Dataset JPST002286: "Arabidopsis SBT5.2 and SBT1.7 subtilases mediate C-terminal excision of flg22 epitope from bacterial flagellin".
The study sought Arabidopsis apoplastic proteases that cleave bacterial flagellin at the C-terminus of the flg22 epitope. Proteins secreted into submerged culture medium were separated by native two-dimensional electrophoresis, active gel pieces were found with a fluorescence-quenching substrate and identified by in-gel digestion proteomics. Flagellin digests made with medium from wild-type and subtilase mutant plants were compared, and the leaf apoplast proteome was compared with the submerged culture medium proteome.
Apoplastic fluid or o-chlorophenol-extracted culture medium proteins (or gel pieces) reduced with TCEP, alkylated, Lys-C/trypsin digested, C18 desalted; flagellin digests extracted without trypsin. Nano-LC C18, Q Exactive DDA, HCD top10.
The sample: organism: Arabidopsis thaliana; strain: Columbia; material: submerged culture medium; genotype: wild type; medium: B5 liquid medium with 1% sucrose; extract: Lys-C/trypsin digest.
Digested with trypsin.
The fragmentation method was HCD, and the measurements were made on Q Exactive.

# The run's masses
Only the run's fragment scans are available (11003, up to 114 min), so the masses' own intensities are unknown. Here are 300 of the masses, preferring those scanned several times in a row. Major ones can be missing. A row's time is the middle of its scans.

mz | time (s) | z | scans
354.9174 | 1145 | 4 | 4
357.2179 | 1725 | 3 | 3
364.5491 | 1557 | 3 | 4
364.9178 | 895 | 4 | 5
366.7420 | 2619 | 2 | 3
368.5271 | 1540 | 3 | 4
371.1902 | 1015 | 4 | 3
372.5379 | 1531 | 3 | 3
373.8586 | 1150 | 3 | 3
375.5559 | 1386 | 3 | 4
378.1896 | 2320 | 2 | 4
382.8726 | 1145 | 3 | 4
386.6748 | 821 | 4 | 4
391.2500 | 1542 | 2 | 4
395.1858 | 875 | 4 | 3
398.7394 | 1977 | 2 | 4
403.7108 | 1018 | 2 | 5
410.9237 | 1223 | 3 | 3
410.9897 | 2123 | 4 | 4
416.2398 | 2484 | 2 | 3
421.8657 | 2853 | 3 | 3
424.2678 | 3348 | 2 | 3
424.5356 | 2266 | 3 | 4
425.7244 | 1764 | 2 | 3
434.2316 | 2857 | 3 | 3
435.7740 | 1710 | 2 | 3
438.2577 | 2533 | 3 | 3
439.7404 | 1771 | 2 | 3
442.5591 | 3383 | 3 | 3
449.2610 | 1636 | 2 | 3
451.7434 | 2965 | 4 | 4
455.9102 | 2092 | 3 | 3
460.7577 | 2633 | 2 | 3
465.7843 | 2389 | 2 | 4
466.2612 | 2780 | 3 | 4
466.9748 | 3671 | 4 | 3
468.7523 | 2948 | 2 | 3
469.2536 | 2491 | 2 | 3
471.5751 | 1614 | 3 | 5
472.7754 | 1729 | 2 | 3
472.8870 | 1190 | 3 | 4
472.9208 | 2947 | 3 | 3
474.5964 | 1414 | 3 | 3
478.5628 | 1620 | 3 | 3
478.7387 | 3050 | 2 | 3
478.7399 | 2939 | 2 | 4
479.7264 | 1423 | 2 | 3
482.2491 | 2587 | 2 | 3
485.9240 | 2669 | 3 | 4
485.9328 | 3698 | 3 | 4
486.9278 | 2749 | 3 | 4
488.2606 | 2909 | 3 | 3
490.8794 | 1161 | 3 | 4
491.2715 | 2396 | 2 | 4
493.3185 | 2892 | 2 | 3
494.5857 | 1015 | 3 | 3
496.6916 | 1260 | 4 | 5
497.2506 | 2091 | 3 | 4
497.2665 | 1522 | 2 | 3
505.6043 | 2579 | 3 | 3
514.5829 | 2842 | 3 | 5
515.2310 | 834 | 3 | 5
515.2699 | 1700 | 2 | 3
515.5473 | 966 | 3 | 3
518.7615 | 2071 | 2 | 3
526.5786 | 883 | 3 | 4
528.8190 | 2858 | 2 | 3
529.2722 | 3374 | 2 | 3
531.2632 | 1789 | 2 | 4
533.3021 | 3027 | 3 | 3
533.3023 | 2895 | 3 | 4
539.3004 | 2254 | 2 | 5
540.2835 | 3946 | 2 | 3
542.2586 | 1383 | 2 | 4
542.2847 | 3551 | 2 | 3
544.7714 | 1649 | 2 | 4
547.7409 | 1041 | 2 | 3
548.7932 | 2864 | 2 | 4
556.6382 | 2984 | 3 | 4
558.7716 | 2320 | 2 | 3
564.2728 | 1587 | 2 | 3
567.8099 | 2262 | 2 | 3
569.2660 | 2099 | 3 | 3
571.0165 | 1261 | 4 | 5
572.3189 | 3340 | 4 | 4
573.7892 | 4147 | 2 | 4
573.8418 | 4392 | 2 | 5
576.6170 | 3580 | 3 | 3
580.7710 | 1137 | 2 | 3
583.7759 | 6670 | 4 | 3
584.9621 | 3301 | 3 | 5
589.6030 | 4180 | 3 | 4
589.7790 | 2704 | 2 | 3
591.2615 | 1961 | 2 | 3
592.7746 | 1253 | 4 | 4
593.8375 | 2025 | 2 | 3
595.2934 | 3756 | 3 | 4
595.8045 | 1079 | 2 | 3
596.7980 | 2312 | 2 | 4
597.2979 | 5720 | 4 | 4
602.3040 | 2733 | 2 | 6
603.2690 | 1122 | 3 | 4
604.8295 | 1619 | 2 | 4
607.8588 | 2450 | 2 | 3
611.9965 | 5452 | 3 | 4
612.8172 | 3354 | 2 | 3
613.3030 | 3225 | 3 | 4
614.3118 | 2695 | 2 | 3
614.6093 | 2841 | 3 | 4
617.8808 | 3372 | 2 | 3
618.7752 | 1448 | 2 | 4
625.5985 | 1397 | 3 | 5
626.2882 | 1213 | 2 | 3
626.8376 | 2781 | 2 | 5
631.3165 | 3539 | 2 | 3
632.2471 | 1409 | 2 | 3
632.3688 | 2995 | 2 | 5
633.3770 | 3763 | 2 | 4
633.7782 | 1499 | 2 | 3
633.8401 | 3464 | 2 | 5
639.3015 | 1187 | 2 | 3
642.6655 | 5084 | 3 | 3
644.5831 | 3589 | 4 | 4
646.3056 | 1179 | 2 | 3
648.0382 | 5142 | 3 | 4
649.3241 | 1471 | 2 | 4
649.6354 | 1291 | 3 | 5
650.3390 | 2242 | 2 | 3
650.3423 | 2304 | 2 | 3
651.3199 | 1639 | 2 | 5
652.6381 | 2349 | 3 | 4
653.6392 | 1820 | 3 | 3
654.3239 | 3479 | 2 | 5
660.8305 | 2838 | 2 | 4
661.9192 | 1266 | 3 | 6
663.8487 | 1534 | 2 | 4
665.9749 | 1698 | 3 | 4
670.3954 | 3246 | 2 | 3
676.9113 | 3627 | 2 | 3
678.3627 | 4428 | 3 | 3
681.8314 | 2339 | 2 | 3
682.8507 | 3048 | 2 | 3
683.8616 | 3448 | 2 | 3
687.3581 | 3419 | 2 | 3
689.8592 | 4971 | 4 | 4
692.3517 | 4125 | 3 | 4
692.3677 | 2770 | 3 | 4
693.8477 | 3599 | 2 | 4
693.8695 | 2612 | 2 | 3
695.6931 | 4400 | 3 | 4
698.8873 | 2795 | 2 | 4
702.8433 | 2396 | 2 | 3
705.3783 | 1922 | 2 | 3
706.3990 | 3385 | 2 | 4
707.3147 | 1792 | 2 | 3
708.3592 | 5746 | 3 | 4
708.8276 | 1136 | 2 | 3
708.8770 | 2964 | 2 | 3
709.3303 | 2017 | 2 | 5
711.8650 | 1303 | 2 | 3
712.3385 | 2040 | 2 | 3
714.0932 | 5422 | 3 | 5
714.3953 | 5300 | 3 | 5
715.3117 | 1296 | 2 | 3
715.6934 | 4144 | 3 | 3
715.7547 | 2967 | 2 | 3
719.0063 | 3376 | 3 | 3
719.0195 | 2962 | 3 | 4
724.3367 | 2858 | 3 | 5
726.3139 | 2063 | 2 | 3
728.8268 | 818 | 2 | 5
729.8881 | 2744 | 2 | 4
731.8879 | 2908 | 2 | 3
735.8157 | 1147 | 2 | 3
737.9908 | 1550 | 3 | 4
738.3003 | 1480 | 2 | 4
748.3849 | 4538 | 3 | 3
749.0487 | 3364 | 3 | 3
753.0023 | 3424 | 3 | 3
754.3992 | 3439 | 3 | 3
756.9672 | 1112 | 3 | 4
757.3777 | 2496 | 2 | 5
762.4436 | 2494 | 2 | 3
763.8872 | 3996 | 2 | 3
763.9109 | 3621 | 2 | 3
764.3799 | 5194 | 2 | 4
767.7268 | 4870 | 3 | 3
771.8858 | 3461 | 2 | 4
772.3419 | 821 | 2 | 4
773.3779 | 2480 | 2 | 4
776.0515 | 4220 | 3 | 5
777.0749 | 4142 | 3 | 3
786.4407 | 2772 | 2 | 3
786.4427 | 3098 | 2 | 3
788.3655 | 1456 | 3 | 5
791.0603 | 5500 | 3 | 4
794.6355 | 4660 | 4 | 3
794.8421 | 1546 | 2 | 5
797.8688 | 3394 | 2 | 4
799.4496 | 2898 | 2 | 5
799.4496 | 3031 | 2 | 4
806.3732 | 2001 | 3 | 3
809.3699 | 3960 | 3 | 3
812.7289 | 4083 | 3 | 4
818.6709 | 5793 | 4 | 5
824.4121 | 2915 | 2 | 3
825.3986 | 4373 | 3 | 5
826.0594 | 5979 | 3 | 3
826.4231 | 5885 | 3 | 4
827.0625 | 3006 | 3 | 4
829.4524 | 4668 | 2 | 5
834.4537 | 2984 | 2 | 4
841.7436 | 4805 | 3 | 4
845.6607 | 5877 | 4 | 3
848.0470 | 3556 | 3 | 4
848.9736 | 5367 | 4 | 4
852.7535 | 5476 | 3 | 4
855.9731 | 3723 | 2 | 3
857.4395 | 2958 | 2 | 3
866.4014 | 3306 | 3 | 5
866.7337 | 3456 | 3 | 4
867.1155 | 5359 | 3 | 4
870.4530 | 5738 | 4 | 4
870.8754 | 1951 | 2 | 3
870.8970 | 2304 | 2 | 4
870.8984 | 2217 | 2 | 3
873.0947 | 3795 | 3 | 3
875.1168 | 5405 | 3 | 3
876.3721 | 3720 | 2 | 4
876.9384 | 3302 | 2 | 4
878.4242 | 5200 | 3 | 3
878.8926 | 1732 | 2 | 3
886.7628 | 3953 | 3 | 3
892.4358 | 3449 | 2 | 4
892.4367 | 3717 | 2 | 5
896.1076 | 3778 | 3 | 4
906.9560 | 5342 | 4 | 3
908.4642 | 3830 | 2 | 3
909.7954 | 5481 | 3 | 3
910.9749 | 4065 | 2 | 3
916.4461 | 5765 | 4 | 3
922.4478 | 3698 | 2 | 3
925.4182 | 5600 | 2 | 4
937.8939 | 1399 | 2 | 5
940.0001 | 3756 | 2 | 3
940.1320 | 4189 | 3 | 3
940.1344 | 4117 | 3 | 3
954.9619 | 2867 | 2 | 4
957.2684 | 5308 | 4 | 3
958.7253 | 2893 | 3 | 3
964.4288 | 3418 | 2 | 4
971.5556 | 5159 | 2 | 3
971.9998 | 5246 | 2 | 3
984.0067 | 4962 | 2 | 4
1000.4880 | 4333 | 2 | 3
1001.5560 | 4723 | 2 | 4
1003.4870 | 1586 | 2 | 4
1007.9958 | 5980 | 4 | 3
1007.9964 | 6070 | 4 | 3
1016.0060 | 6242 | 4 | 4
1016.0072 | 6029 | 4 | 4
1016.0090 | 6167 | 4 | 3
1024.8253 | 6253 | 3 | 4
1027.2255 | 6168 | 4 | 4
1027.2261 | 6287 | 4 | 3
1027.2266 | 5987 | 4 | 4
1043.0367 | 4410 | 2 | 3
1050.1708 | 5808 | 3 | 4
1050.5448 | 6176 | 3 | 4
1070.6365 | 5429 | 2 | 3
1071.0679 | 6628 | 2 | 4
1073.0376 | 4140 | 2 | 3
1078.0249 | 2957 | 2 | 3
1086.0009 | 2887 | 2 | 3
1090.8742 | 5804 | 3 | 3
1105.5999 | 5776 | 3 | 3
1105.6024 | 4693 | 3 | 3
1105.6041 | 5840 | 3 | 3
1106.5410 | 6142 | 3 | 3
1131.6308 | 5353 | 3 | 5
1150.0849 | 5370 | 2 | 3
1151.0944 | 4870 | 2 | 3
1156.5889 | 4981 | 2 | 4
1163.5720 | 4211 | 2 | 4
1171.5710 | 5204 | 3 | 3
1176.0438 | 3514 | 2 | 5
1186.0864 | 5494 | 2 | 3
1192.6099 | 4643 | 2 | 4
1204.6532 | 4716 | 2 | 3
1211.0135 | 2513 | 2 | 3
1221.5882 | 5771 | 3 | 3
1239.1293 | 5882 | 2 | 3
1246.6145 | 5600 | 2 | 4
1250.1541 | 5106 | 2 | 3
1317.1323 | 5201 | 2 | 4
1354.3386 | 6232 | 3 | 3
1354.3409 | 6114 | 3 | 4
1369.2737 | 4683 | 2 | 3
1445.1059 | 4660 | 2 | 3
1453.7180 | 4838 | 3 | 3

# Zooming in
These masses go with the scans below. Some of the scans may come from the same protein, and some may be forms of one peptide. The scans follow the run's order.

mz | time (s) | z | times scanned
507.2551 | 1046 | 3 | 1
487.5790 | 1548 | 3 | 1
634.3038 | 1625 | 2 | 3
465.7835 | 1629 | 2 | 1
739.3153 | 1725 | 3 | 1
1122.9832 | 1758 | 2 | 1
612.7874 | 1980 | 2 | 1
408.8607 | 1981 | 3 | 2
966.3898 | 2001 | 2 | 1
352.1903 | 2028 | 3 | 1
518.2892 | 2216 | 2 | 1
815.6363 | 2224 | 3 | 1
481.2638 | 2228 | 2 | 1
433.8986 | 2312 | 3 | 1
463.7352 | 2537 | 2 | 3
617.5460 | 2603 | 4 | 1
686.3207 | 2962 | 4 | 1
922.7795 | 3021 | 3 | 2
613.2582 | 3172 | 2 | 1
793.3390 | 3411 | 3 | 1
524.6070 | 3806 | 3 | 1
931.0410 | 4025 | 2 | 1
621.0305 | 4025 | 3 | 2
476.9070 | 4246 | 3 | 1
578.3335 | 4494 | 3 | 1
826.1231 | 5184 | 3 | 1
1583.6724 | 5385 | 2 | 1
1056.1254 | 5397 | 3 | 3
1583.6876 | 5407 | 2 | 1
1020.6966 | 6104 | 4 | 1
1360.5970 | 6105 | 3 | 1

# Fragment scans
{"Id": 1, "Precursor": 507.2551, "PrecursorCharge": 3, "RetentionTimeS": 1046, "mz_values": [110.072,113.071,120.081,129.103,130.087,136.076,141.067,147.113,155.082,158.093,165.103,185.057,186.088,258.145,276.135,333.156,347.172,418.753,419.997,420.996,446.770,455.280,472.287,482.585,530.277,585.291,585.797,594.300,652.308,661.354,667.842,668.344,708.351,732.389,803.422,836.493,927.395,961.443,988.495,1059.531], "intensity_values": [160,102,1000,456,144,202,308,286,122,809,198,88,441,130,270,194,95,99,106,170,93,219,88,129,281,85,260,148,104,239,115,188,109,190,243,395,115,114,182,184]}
What each peak is: imm F 120.081; y1-H2O 129.103; y1-NH3 130.087; y1 147.113; a2 158.093; b2 186.088; y2-H2O 258.145; internal-FQ 276.135; b3 333.156; internal-AFQ 347.172; y11++ 530.277; y12-H2O++ 585.291; y12-NH3++ 585.797; y12++ 594.300; y6 661.354; y13++ 667.842; y13++ iso1 668.344; y7 732.389; y8 803.422; y10 988.495; y11 1059.531
Rank 1: NAFQAGQAAGKAEEK
Certainty: secure, 99%

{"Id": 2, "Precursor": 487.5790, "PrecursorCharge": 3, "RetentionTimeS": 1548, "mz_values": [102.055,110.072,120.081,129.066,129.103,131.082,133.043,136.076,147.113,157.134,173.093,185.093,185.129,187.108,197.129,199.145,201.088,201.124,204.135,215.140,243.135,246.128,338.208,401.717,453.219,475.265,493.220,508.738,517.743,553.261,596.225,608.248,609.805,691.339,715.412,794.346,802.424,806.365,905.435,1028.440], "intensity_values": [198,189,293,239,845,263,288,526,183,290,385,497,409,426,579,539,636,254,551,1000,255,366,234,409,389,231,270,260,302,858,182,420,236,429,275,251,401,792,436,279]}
What each peak is: a1 102.055; y1-H2O 129.103; y1 147.113; internal-IA-CO 157.134; internal-AE-CO 173.093; internal-IA 185.129; y2-NH3 187.108; internal-AE 201.088; y2 204.135; a2 215.140; b2 243.135; b3-H2O 338.208; y8++ 453.219; y4 475.265; y9-H2O++ 508.738; y9++ 517.743; y10++ 553.261; y11++ 609.805; y6 691.339; y7 806.365; y8 905.435
Rank 1: EIIAEVDTDRDGK
Certainty: secure, 99%

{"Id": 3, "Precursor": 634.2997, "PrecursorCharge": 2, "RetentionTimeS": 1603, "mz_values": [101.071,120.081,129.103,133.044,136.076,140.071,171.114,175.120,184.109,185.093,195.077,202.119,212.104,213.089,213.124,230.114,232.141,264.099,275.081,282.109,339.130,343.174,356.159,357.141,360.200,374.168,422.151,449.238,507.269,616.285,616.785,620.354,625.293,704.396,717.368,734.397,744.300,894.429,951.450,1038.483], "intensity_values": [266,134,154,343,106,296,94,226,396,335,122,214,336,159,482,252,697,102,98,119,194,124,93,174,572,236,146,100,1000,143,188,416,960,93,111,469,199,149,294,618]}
What each peak is: a1 101.071; imm F 120.081; imm C(cam) 133.044; y1 175.120; a2 202.119; b2-H2O 212.104; b2-NH3 213.089; b2 230.114; y2 232.141; internal-C(cam)N 275.081; y3-NH3 343.174; b4-H2O 356.159; b4-NH3 357.141; y3 360.200; b4 374.168; y4 507.269; y5 620.354; precursor-H2O++ 625.293; y6-NH3 717.368; y6 734.397; b7-NH3 744.300; y7 894.429; y8 951.450; y9 1038.483
Rank 1: QTSGC(cam)NLFQGR
Certainty: probable, 90%

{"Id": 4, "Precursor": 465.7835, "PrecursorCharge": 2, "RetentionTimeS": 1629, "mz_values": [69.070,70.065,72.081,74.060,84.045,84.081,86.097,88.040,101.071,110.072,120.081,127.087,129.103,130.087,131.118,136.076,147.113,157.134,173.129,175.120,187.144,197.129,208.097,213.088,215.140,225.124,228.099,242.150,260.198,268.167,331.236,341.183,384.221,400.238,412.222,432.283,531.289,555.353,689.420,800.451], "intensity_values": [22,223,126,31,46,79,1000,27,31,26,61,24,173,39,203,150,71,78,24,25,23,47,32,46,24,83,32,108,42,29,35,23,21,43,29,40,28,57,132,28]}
What each peak is: imm T 74.060; imm Q-NH3 84.045; imm K-NH3 84.081; imm L/I 86.097; imm Q 101.071; y1-H2O 129.103; y1-NH3 130.087; y1 147.113; internal-LT-CO 187.144; internal-LT-H2O 197.129; internal-LT 215.140; b2-NH3 225.124; b2 242.150; y2 260.198; y3 331.236; y8-H2O++ 400.238; y4 432.283; y7 689.420; y8-NH3 800.451
Rank 1: LQGSLTALK
Certainty: secure, 99%

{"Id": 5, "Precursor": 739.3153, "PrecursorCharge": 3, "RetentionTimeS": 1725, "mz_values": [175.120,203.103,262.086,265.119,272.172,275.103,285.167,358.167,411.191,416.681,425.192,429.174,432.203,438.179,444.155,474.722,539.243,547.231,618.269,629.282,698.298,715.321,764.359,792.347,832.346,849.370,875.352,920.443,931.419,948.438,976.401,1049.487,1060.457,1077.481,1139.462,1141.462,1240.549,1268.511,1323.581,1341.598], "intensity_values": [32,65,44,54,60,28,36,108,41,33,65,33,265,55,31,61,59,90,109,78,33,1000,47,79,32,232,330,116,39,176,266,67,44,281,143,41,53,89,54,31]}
What each peak is: y1 175.120; internal-TC(cam) 262.086; internal-YT 265.119; y2 272.172; b2 285.167; y6++ 358.167; b7++ 425.192; y7-H2O++ 429.174; y3 432.203; y7++ 438.179; internal-C(cam)PAD 444.155; b8++ 474.722; b9++ 539.243; y4 547.231; y5 618.269; b5 629.282; y6-NH3 698.298; y6 715.321; b6 792.347; b7-NH3 832.346; b7 849.370; y7 875.352; a8 920.443; b8-NH3 931.419; b8 948.438; y8 976.401; a9 1049.487; b9-NH3 1060.457; b9 1077.481; y9 1139.462; b10 1240.549; y10 1268.511; b11-H2O 1323.581; b11 1341.598
Rank 1: QRSPC(cam)YGVEYTC(cam)PADC(cam)PR
Certainty: secure, 99%

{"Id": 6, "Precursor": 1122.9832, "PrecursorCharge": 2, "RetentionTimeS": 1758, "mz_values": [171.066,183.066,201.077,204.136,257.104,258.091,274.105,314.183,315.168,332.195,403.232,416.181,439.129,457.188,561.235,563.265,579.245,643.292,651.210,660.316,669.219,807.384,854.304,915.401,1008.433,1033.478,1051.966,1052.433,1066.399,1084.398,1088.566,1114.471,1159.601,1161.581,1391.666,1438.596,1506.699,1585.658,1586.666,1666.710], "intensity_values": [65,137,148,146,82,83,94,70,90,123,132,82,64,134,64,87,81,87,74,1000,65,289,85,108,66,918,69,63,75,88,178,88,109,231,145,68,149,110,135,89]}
What each peak is: y2 204.136; internal-PC(cam) 258.091; internal-SGE 274.105; y3-H2O 314.183; y3-NH3 315.168; y3 332.195; y4 403.232; b5 416.181; internal-YC(cam)D 439.129; internal-PC(cam)AQ 457.188; b6-H2O 561.235; y5 563.265; b6 579.245; y6-NH3 643.292; y6 660.316; y7 807.384; b8 854.304; y15++ 915.401; y17++ 1008.433; y9 1033.478; b10 1084.398; precursor-NH3++ 1114.471; y10 1161.581; y12 1391.666; b13 1438.596; y13 1506.699; b14 1585.658; b14 iso1 1586.666
Rank 1: AASGEYC(cam)DTEKPEFPC(cam)AQGK
Certainty: secure, 99%

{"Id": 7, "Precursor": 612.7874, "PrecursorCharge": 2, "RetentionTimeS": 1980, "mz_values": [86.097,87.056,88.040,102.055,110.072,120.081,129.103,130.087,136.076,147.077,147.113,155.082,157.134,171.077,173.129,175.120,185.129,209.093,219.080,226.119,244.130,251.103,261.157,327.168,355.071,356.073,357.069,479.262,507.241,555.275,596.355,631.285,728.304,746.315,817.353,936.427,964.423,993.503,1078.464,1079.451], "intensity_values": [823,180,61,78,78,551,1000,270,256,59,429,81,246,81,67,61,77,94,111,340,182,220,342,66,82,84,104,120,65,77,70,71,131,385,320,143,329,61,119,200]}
What each peak is: imm L/I 86.097; imm N 87.056; a1 88.040; imm F 120.081; y1-H2O 129.103; y1-NH3 130.087; y1 147.113; a2 219.080; y2-NH3 244.130; y2 261.157; y4 479.262; y9++ 555.275; b5 631.285; b6-H2O 728.304; b6 746.315; b7 817.353; a8 936.427; b8 964.423; b9 1078.464
Rank 1: DMDRLDAFNK
Certainty: secure, 99%

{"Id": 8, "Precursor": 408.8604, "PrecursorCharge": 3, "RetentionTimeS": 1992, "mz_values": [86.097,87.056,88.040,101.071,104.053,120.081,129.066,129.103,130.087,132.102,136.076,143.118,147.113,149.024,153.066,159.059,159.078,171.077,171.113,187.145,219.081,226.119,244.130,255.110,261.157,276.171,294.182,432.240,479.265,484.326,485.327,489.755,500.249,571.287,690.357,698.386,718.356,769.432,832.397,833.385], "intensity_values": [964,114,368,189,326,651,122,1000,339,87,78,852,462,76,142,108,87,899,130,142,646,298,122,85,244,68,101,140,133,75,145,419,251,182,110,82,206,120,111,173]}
The same neutral mass as scan 7, at another charge and at about the same time. The peaks in common include that scan's y1, y2 and y4.
What each peak is: imm L/I 86.097; imm N 87.056; a1 88.040; imm M 104.053; imm F 120.081; y1-H2O 129.103; y1-NH3 130.087; y1 147.113; a2 219.081; y2-NH3 244.130; y2 261.157; y7++ 432.240; y4 479.265; y8++ 489.755; internal-DRLD 500.249
Rank 1: DMDRLDAFNK
Certainty: secure, 99%

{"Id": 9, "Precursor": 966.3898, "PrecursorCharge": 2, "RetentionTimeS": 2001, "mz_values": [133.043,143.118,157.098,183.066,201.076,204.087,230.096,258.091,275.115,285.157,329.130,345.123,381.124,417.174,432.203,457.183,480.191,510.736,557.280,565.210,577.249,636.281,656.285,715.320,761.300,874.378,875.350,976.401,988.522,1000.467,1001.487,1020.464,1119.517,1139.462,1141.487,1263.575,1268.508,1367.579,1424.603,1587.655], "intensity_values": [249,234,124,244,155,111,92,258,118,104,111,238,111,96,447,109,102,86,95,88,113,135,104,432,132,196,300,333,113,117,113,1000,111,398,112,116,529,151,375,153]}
Relative to scan 5, the neutral mass is about 284.16 Da lighter. The peaks in common include that scan's y3, y6, y7, y8, y9 and y10. Moved by the same mass: that scan's b5 to 345.123 (b3 here), b7 to 565.210 (b5 here).
What each peak is: imm C(cam) 133.043; a2 157.098; internal-PC(cam)-CO 230.096; internal-PC(cam) 258.091; internal-C(cam)PA 329.130; b3 345.123; internal-C(cam)YG 381.124; y3 432.203; y8-NH3++ 480.191; b5 565.210; internal-PC(cam)YGV 577.249; y6 715.320; y7 875.350; y8 976.401; y9 1139.462; y10 1268.508; y11 1367.579; y12 1424.603; y13 1587.655
Rank 1: SPC(cam)YGVEYTC(cam)PADC(cam)PR
Certainty: secure, 99%

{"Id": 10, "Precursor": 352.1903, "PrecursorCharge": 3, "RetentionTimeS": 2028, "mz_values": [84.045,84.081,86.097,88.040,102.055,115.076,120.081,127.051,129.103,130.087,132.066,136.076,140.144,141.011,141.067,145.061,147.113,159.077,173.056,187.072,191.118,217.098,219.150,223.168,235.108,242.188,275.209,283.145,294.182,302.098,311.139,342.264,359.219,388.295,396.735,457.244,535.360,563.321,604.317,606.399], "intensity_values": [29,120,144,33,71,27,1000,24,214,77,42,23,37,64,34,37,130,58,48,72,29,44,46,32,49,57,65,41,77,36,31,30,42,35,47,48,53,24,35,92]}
What each peak is: imm E-H2O 84.045; imm K-NH3 84.081; imm L/I 86.097; imm D 88.040; imm E 102.055; imm F 120.081; y1-H2O 129.103; y1-NH3 130.087; internal-DG-CO 145.061; y1 147.113; internal-GE-CO 159.077; internal-DG 173.056; internal-GE 187.072; a2 235.108; internal-LK 242.188; y2 275.209; internal-DGE 302.098; y6-H2O++ 359.219; y3 388.295; y7++ 396.735; y4 535.360; y5 606.399
Rank 1: FDGEAFLKK
Certainty: secure, 99%

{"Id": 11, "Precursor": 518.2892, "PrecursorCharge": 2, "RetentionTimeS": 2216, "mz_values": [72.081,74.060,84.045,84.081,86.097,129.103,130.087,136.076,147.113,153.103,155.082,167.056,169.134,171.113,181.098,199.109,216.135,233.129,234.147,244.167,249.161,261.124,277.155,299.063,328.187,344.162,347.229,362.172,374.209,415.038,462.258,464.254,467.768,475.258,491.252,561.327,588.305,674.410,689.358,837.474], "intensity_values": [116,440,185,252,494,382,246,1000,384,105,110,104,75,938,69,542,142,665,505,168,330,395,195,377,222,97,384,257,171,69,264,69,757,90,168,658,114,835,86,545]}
What each peak is: imm V 72.081; a1 74.060; imm K-NH3 84.081; imm L/I 86.097; y1-H2O 129.103; y1-NH3 130.087; imm Y 136.076; y1 147.113; a2 171.113; b2-H2O 181.098; b2 199.109; y2-H2O 216.135; internal-PY-CO 233.129; y2 234.147; internal-YL-CO 249.161; internal-PY 261.124; internal-YL 277.155; internal-LVD 328.187; b3-H2O 344.162; y3 347.229; b3 362.172; internal-PYL 374.209; y4 462.258; y8++ 467.768; b4 475.258; internal-YLVD 491.252; y5 561.327; internal-PYLVD 588.305; y6 674.410; b6 689.358; y7 837.474
Rank 1: TPYLVDISK
Certainty: secure, 99%

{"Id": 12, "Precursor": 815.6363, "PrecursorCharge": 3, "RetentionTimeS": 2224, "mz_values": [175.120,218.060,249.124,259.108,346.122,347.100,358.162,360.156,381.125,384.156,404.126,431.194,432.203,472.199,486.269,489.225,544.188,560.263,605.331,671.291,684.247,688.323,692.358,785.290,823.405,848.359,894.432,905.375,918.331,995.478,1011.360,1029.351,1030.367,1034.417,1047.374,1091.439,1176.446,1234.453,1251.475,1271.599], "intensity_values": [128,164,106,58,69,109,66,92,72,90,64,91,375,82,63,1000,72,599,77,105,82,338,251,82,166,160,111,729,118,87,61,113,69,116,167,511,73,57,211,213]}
What each peak is: y1 175.120; internal-C(cam)G 218.060; internal-C(cam)GE 347.100; internal-GYC(cam) 381.125; b3 384.156; internal-C(cam)GEG 404.126; y3 432.203; y4-NH3 472.199; y4 489.225; b4 544.188; y5 560.263; y6-NH3 671.291; b6-H2O 684.247; y6 688.323; b7-H2O 785.290; y7 848.359; y8 905.375; b8 918.331; y9 1034.417; b9 1047.374; y10 1091.439; y11-NH3 1234.453; y11 1251.475
Rank 1: YGYC(cam)GTTDEFC(cam)GEGC(cam)QAGPC(cam)R
Certainty: secure, 99%

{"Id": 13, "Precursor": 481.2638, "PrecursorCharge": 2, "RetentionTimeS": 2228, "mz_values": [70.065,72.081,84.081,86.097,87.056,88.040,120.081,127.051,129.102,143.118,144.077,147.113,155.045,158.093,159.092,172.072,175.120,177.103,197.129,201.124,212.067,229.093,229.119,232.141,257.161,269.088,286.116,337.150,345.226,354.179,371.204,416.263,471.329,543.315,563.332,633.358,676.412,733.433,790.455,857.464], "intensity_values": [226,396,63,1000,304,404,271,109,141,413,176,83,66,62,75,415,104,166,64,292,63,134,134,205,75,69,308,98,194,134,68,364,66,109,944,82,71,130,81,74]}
What each peak is: imm L/I 86.097; a1 87.056; imm F 120.081; a2 144.077; b2-NH3 155.045; y1-NH3 158.093; b2 172.072; y1 175.120; b3-NH3 212.067; b3 229.093; y2 232.141; b4-NH3 269.088; b4 286.116; y3 345.226; y4 416.263; y5 563.332; y6 676.412; y7 733.433; y8 790.455
Rank 1: NGGGIFAIGR
Certainty: secure, 99%

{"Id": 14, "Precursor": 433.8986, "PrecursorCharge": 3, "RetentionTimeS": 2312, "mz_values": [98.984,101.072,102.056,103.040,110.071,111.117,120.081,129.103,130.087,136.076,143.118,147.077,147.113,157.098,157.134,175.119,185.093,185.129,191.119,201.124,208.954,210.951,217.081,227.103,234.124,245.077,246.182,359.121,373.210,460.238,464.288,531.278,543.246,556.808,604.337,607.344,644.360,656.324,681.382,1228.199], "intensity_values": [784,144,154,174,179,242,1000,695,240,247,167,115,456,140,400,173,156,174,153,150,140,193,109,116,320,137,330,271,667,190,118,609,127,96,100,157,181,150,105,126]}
What each peak is: imm E 102.056; y1-H2O 129.103; y1-NH3 130.087; y1 147.113; a2 157.134; b2 185.129; internal-DEN 359.121; y3 373.210; y4 460.238; y5 531.278; b5 543.246; y6 644.360; b6 656.324
Rank 1: ALDENLLASPEK
Certainty: secure, 99%

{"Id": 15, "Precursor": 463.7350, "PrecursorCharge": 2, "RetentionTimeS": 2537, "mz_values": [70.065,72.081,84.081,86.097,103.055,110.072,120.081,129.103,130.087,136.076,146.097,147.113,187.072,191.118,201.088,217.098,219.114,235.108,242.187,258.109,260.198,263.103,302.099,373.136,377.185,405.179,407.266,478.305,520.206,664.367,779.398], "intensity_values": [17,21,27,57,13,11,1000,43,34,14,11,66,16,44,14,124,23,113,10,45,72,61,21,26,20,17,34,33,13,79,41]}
Relative to scan 10, this peptide measures about 128.09 Da lighter. Shared peaks include that scan's y1. Shifted by that mass: scan 10's y3 to 260.198 (y2 here), y4 to 407.266 (y3 here), y5 to 478.305 (y4 here).
What each peak is: imm K-NH3 84.081; imm L/I 86.097; imm F 120.081; y1-H2O 129.103; y1-NH3 130.087; y1 147.113; internal-GE 187.072; internal-AF-CO 191.118; internal-EA 201.088; internal-AF 219.114; a2 235.108; y2-H2O 242.187; internal-GEA 258.109; y2 260.198; b2 263.103; internal-DGE 302.099; internal-DGEA 373.136; internal-GEAF 405.179; y3 407.266; y4 478.305; b5 520.206; y6 664.367; y7 779.398
Rank 1: FDGEAFLK
Certainty: secure, 99%

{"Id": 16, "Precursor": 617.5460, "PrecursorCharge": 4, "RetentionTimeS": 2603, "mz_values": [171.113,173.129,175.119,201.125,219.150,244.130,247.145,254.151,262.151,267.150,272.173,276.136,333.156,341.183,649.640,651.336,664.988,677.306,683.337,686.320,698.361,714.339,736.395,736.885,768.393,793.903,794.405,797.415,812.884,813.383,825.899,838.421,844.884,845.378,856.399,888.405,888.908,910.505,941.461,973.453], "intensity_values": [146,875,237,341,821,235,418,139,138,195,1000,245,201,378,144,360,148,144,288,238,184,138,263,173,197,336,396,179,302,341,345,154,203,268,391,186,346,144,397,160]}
What each peak is: y1 175.119; a2 219.150; b2 247.145; y2 272.173; internal-FQG 333.156; y10++ 677.306; y5-H2O 683.337; y13-CH4SO++ 812.884; y13-CH4SO++ iso1 813.383; y13++ 844.884; y14-CH4SO++ 856.399; y14++ 888.405; y14++ iso1 888.908; y16-CH4SO++ 941.461; y16++ 973.453
Rank 1: VFFQGISPTHYM(ox)GREWNEPR
Certainty: probable, 90%

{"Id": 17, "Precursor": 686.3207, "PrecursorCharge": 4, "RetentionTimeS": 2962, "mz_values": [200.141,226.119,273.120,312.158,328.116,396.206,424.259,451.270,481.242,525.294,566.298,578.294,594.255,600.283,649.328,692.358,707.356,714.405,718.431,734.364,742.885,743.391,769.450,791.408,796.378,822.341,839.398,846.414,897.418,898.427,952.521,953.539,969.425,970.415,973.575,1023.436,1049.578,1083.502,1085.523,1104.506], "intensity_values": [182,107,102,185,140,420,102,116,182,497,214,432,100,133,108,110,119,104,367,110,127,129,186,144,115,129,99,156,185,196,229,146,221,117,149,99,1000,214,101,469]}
What each peak is: internal-ANS 273.120; y10++ 525.294; b10++ 594.255; y13++ 707.356; y7 718.431; y14-NH3++ 734.364; y14++ 742.885; y14++ iso1 743.391; b7 822.341; y9 952.521; b8 969.425; y10 1049.578
Rank 1: GFYTHDTFM(ox)AAANSYPSFGASISKR
Certainty: probable, 90%

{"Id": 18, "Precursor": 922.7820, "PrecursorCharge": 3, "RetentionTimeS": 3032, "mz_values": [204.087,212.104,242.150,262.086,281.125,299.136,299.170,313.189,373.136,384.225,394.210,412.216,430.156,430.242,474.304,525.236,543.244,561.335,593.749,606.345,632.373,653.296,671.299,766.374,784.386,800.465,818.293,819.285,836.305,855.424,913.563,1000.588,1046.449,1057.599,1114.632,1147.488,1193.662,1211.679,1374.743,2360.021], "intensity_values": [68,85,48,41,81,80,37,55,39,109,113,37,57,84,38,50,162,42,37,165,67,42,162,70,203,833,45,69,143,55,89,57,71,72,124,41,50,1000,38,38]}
What each peak is: internal-PGG 212.104; b2 262.086; internal-PGGS 299.136; y4 474.304; y5 561.335; y13++ 606.345; y6 632.373; y8 800.465; b7-H2O 818.293; b7-NH3 819.285; b7 836.305; y9 913.563; y10 1000.588; b9 1046.449; y11 1057.599; y12 1114.632; b10 1147.488; y13-H2O 1193.662; y13 1211.679; y14 1374.743
Rank 1: TC(cam)NGQM(ox)QPLTGSTYPGGSLPAASIVSR
Certainty: secure, 99%

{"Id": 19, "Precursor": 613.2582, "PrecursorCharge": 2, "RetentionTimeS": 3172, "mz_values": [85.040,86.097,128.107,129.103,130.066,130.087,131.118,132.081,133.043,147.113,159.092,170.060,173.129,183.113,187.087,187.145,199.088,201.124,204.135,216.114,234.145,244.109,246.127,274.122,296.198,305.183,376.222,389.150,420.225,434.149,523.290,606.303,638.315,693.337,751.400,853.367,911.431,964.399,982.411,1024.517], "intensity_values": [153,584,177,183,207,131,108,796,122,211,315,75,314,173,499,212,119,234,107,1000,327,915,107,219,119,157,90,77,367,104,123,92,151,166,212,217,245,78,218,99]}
What each peak is: y1-H2O 129.103; y1-NH3 130.087; imm C(cam) 133.043; y1 147.113; imm W 159.092; a2 216.114; y2 234.145; b2 244.109; internal-SW 274.122; y3 420.225; internal-C(cam)SW 434.149; y4 606.303; y5 693.337; y6 853.367; y7-H2O 964.399; y7 982.411
Rank 1: GWEC(cam)SWWSK
Certainty: secure, 99%

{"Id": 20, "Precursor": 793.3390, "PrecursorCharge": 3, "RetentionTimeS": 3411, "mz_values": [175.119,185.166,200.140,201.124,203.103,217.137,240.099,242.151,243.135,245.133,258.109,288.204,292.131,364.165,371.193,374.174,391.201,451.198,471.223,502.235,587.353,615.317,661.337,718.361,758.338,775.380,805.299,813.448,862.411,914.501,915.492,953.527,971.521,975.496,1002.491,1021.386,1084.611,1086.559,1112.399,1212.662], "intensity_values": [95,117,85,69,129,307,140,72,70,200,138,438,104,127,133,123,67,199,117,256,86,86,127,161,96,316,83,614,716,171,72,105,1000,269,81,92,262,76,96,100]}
What each peak is: a2 185.166; y3 364.165; y4 451.198; y6 661.337; y7 718.361; y8 775.380; b7 805.299; y9 862.411; y10 975.496; b9 1112.399
Rank 1: LVSC(cam)DDDFC(cam)YQISGGPLSGC(cam)K
Certainty: probable, 90%
Looks chimeric with: MLEQIGTPEALDLR, charge 2, m/z 793.42; its peaks: y1 175.119; b2 245.133; y2 288.204; b3 374.174; b4 502.235; y5 587.353; b5 615.317; y7 813.448; y8 914.501; y9 971.521; y11 1212.662

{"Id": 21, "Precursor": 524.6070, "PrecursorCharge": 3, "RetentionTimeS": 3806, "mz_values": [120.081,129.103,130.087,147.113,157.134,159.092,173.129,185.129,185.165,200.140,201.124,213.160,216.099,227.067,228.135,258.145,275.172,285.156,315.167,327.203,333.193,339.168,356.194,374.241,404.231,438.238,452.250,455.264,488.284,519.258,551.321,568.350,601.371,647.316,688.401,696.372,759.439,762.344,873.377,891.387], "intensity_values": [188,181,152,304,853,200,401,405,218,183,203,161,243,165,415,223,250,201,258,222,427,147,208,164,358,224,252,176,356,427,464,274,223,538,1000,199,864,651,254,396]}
What each peak is: y1-H2O 129.103; y1-NH3 130.087; y1 147.113; imm W 159.092; a2 185.165; b2 213.160; internal-NLG 285.156; b3 327.203; y2 333.193; internal-NLGA 356.194; y3 404.231; y4 519.258; b6-NH3 551.321; b6 568.350; y6 647.316; y7 762.344; y8-H2O 873.377; y8 891.387
Rank 1: VLNLGAIEDGADAWK
Certainty: secure, 99%
Looks chimeric with: ALTVNTNVASLNVQK, charge 3, m/z 524.63; its peaks: b2 185.129; y2 275.172; y3 374.241; y4 488.284; y5 601.371; y6 688.401; y7 759.439

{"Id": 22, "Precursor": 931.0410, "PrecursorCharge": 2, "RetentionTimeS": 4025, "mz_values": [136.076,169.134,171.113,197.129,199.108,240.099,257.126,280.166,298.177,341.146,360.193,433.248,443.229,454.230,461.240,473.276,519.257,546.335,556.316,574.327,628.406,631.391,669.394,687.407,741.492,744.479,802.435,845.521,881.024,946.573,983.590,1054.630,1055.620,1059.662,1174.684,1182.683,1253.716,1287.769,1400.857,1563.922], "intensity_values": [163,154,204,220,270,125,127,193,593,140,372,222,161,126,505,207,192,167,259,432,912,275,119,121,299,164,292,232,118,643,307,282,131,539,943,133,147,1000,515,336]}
What each peak is: imm Y 136.076; internal-PV-CO 169.134; a2 171.113; internal-PV 197.129; b2 199.108; b3-H2O 280.166; b3 298.177; internal-PVY 360.193; a4 433.248; b4-H2O 443.229; b4 461.240; internal-PVYL 473.276; a5 546.335; b5-H2O 556.316; b5 574.327; y5 631.391; b6-H2O 669.394; b6 687.407; y6 744.479; b7 802.435; y7 845.521; y8 946.573; y9 1059.662; y10 1174.684; y11 1287.769; y12 1400.857; y13 1563.922
Rank 1: TPVYLLDITTLSQLRK
Certainty: secure, 99%

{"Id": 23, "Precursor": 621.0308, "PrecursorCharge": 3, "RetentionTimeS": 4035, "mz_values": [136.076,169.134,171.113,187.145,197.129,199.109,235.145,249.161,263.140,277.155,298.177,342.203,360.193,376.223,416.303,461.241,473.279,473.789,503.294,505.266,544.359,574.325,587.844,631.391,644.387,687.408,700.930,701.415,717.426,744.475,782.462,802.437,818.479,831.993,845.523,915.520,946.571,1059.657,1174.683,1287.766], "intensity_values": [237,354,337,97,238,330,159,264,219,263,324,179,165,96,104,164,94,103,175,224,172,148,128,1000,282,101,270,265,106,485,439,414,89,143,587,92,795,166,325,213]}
The same neutral mass as scan 22, in a different charge state and at about the same time. Recurring here: that scan's b7, y5, y6, y7, y8, y9, y10 and y11.
What each peak is: imm Y 136.076; internal-PV-CO 169.134; a2 171.113; internal-PV 197.129; b2 199.109; internal-VY-CO 235.145; internal-YL-CO 249.161; internal-VY 263.140; internal-YL 277.155; b3 298.177; internal-LLD 342.203; internal-PVY 360.193; internal-VYL 376.223; y3 416.303; b4 461.241; internal-PVYL 473.279; y8++ 473.789; internal-YLLD 505.266; y4 544.359; b5 574.325; y10++ 587.844; y5 631.391; y11++ 644.387; b6 687.408; y12++ 700.930; y6 744.475; y13++ 782.462; b7 802.437; y14++ 831.993; y7 845.523; b8 915.520; y8 946.571; y9 1059.657; y10 1174.683; y11 1287.766
Rank 1: TPVYLLDITTLSQLRK
Certainty: secure, 99%

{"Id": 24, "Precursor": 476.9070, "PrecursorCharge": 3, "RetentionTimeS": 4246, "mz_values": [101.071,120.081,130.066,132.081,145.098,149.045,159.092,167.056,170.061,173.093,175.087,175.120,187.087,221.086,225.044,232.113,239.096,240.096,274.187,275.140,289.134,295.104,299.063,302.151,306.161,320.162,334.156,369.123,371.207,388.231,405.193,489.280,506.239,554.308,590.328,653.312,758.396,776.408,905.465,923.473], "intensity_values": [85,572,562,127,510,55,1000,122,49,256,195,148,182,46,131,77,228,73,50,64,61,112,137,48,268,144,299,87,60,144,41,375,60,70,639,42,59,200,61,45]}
What each peak is: imm F 120.081; a2 145.098; imm W 159.092; b2 173.093; y1 175.120; y2 274.187; b3-H2O 302.151; internal-FW-CO 306.161; b3 320.162; internal-FW 334.156; y3-NH3 371.207; y3 388.231; internal-AFW 405.193; y4 489.280; b4 506.239; y5 590.328; b5 653.312; y6-H2O 758.396; y6 776.408; y7-H2O 905.465; y7 923.473
Rank 1: TAFWFWTTNVR
Certainty: secure, 99%

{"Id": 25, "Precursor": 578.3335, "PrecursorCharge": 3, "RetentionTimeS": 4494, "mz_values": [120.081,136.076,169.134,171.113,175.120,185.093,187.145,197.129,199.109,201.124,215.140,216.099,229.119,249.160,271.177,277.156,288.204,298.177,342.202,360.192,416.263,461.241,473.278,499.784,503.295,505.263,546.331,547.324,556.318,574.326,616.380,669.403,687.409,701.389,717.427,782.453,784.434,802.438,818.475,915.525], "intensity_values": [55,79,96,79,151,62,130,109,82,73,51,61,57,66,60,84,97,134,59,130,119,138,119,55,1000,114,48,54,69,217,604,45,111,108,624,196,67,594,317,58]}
Relative to scan 22, the neutral mass is about 128.09 Da lighter. The peaks in common include scan 22's b2, b3, b4, b5, b6 and b7. Shifted by that mass: scan 22's y5 to 503.295 (y4 here), y6 to 616.380 (y5 here), y7 to 717.427 (y6 here), y8 to 818.475 (y7 here).
What each peak is: imm Y 136.076; internal-PV-CO 169.134; a2 171.113; y1 175.120; internal-IT-CO 187.145; internal-PV 197.129; b2 199.109; internal-LS 201.124; internal-IT 215.140; internal-SQ 216.099; internal-LD 229.119; internal-YL-CO 249.160; y2-NH3 271.177; internal-YL 277.156; y2 288.204; b3 298.177; internal-LLD 342.202; internal-PVY 360.192; y3 416.263; b4 461.241; internal-PVYL 473.278; y4 503.295; a5 546.331; b5-H2O 556.318; b5 574.326; y5 616.380; b6-H2O 669.403; b6 687.409; internal-PVYLLD 701.389; y6 717.427; b7-H2O 784.434; b7 802.438; y7 818.475; b8 915.525
Rank 1: TPVYLLDITTLSQLR
Certainty: secure, 99%

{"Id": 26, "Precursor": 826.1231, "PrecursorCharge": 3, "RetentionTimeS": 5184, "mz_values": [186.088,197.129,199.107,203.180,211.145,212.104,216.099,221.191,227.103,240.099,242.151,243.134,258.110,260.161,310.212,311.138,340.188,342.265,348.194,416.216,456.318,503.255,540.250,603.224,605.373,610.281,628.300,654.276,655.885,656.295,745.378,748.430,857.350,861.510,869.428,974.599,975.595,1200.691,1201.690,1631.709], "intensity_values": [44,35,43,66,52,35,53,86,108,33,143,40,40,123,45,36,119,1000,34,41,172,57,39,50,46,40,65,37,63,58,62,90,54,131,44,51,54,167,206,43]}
What each peak is: b3 242.151; internal-PLV 310.212; internal-LPE 340.188; internal-LAY 348.194; y4 456.318; internal-YLPE 503.255; internal-PEIIYE 745.378; y6 748.430; y7 861.510; y8 974.599; y8 iso1 975.595; y10 1200.691; y10 iso1 1201.690
Rank 1: GAIIDSGTTLAYLPEIIYEPLVK
Certainty: probable, 90%

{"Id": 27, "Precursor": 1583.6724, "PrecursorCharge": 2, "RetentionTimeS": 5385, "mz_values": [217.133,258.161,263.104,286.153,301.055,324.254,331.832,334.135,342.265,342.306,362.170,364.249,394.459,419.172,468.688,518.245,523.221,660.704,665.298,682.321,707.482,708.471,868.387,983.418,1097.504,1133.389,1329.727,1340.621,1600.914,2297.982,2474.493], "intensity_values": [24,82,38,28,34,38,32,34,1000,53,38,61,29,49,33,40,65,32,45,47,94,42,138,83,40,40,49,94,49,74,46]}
What each peak is: a2 258.161; b2 286.153; internal-VFD 362.170; internal-C(cam)PFI 518.245; internal-PFYD 523.221; y5-NH3 665.298; y5 682.321; y7 868.387; y8 983.418; y11 1340.621; y19 2297.982
Rank 1: WVFDASYPFYDSSTC(cam)PFIDGEFDC(cam)LK
Certainty: uncertain, 60%

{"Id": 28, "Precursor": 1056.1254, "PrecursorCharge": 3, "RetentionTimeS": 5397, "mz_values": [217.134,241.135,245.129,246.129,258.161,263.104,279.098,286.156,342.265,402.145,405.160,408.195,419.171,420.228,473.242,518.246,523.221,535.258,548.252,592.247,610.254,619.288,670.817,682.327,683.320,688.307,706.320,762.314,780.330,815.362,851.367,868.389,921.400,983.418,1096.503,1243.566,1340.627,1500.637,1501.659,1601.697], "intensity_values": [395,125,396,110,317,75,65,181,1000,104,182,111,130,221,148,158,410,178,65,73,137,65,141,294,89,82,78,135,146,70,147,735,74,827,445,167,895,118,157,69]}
What each peak is: internal-PF-CO 217.134; internal-PF 245.129; a2 258.161; internal-FD 263.104; internal-YD 279.098; b2 286.156; internal-C(cam)PF 405.160; internal-YPF 408.195; y3 420.228; internal-PFID 473.242; internal-C(cam)PFI 518.246; internal-PFYD 523.221; y4 535.258; b4 548.252; internal-PFYDS 610.254; b5 619.288; y11++ 670.817; y5 682.327; b6-H2O 688.307; b6 706.320; b7-H2O 851.367; y7 868.389; y8 983.418; y9 1096.503; y10 1243.566; y11 1340.627; y12 1500.637; y13 1601.697
Rank 1: WVFDASYPFYDSSTC(cam)PFIDGEFDC(cam)LK
Certainty: secure, 99%

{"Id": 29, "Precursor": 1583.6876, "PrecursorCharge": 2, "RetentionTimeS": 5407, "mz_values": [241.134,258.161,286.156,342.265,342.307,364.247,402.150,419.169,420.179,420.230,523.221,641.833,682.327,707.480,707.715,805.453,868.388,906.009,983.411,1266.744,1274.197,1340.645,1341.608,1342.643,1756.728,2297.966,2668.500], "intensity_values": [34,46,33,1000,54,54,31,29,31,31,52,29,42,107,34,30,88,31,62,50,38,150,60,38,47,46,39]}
The same neutral mass as scan 28, at another charge and at about the same time. The peaks in common include scan 28's b2, y3, y5, y7, y8 and y11.
What each peak is: a2 258.161; b2 286.156; y3 420.230; internal-PFYD 523.221; y5 682.327; y7 868.388; y8 983.411; y11 1340.645; y19 2297.966
Rank 1: WVFDASYPFYDSSTC(cam)PFIDGEFDC(cam)LK
Certainty: probable, 90%

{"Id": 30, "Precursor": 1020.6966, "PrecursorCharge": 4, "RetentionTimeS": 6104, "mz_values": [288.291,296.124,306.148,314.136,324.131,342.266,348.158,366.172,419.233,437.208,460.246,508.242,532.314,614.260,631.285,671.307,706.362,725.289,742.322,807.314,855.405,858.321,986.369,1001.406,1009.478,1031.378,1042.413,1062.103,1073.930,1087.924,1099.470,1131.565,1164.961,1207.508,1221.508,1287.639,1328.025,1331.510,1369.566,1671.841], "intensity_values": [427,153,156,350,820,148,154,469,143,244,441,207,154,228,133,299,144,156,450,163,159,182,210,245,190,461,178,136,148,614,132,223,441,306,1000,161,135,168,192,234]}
What each peak is: internal-PDT-H2O 296.124; internal-YAA 306.148; internal-PDT 314.136; b3 324.131; y3-H2O 348.158; y3 366.172; internal-LYAA 419.233; y4 437.208; y5 508.242; internal-PDTWN 614.260; y6 671.307; internal-PDTWNQ 742.322; b17++ 858.321; b10 1001.406; b19++ 1031.378; b20++ 1087.924; b30+++ 1099.470; b22++ 1164.961; b23++ 1221.508; b14 1331.510
Rank 1: DAHPSTYGGDGGTDC(cam)SHWC(cam)LPGLPDTWNQLLYAALSM(ox)
Certainty: probable, 90%

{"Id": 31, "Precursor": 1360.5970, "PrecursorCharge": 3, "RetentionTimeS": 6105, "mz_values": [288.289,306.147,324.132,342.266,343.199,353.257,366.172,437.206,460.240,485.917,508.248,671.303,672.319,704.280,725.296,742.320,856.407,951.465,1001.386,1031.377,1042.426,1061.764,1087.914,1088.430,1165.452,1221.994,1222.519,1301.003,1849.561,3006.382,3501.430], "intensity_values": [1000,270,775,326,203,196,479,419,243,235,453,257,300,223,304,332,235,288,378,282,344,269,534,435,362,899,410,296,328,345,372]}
The same neutral mass as scan 30, at another charge and at about the same time. Recurring here: scan 30's b3, b10, b19++, b20++, y3, y4, y5 and y6.
What each peak is: internal-YAA 306.147; b3 324.132; internal-AALS 343.199; y3 366.172; y4 437.206; y5 508.248; y6 671.303; internal-PDTWNQ 742.320; b10 1001.386; b19++ 1031.377; b20++ 1087.914
Rank 1: DAHPSTYGGDGGTDC(cam)SHWC(cam)LPGLPDTWNQLLYAALSM(ox)
Certainty: uncertain, 60%

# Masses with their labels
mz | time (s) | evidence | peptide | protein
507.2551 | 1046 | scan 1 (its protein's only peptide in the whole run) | NAFQAGQAAGKAEEK | KIN2 (rests on one peptide)
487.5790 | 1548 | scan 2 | EIIAEVDTDRDGK | CPK3
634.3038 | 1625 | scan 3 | QTSGC(cam)NLFQGR | TBL37
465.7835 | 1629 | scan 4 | LQGSLTALK | hypothetical protein (A0A7G2DQ94)
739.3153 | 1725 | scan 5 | QRSPC(cam)YGVEYTC(cam)PADC(cam)PR | Uncharacterized protein (Q9LT74)
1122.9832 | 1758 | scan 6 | AASGEYC(cam)DTEKPEFPC(cam)AQGK | CHI
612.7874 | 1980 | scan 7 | DMDRLDAFNK | TBL37
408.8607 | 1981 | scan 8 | DMDRLDAFNK | TBL37
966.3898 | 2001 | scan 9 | SPC(cam)YGVEYTC(cam)PADC(cam)PR | Uncharacterized protein (Q9LT74)
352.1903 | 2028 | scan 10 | FDGEAFLKK | TBL37
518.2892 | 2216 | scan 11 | TPYLVDISK | TBL37 (or a close relative)
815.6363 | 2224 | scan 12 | YGYC(cam)GTTDEFC(cam)GEGC(cam)QAGPC(cam)R | CHI
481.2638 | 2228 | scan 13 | NGGGIFAIGR | hypothetical protein (A0A7G2DQ94)
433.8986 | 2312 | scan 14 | ALDENLLASPEK | CHI
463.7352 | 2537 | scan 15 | FDGEAFLK | TBL37
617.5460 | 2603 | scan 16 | VFFQGISPTHYM(ox)GREWNEPR | TBL37
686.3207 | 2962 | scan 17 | GFYTHDTFM(ox)AAANSYPSFGASISKR | CHI
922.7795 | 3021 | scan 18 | TC(cam)NGQM(ox)QPLTGSTYPGGSLPAASIVSR | TBL37
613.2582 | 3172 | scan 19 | GWEC(cam)SWWSK | hypothetical protein (A0A7G2DQ94)
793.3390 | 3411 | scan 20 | LVSC(cam)DDDFC(cam)YQISGGPLSGC(cam)K | hypothetical protein (A0A7G2DQ94)
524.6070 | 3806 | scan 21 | VLNLGAIEDGADAWK | TBL37
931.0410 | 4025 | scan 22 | TPVYLLDITTLSQLRK | TBL37
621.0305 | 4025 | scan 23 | TPVYLLDITTLSQLRK | TBL37
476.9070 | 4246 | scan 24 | TAFWFWTTNVR | CHI
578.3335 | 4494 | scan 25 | TPVYLLDITTLSQLR | TBL37
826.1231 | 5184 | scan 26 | GAIIDSGTTLAYLPEIIYEPLVK | hypothetical protein (A0A7G2DQ94)
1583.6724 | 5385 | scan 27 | WVFDASYPFYDSSTC(cam)PFIDGEFDC(cam)LK (uncertain) | TBL37, if the peptide is right
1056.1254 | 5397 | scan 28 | WVFDASYPFYDSSTC(cam)PFIDGEFDC(cam)LK | TBL37
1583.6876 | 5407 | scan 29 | WVFDASYPFYDSSTC(cam)PFIDGEFDC(cam)LK | TBL37
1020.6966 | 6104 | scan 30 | DAHPSTYGGDGGTDC(cam)SHWC(cam)LPGLPDTWNQLLYAALSM(ox) | TBL37
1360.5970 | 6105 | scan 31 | DAHPSTYGGDGGTDC(cam)SHWC(cam)LPGLPDTWNQLLYAALSM(ox) (uncertain) | TBL37, if the peptide is right

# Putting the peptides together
- Scans 3, 7, 8, 10, 11, 15, 16, 18, 21, 22, 23, 25, 28, 29 and 30: 12 peptides of Protein trichome birefringence-like 37 (TBL37, O22960, Arabidopsis thaliana). These scans cover residues 61-97, 120-128, 187-195, 201-215, 250-259, 279-298, 300-326 and 333-385 of its 385 residues. 1 of the peptides could also come from a close relative. Scans 27 and 31 may belong here too.
- Scans 4, 13, 19, 20 and 26: 5 peptides of hypothetical protein (AT9943_LOCUS440, A0A7G2DQ94, Arabidopsis thaliana). These scans cover residues 45-53, 345-353, 440-460, 559-568 and 614-636 of its 788 residues.
- Scans 5 and 9: 2 peptides of Uncharacterized protein (Q9LT74, Arabidopsis thaliana). These scans cover residues 340-357 of its 631 residues.
- Scans 6, 12, 14, 17 and 24: 5 peptides of Endochitinase CHI (CHI, O24603, Arabidopsis thaliana). These scans cover residues 45-65, 100-124, 152-171, 193-204 and 215-225 of its 277 residues.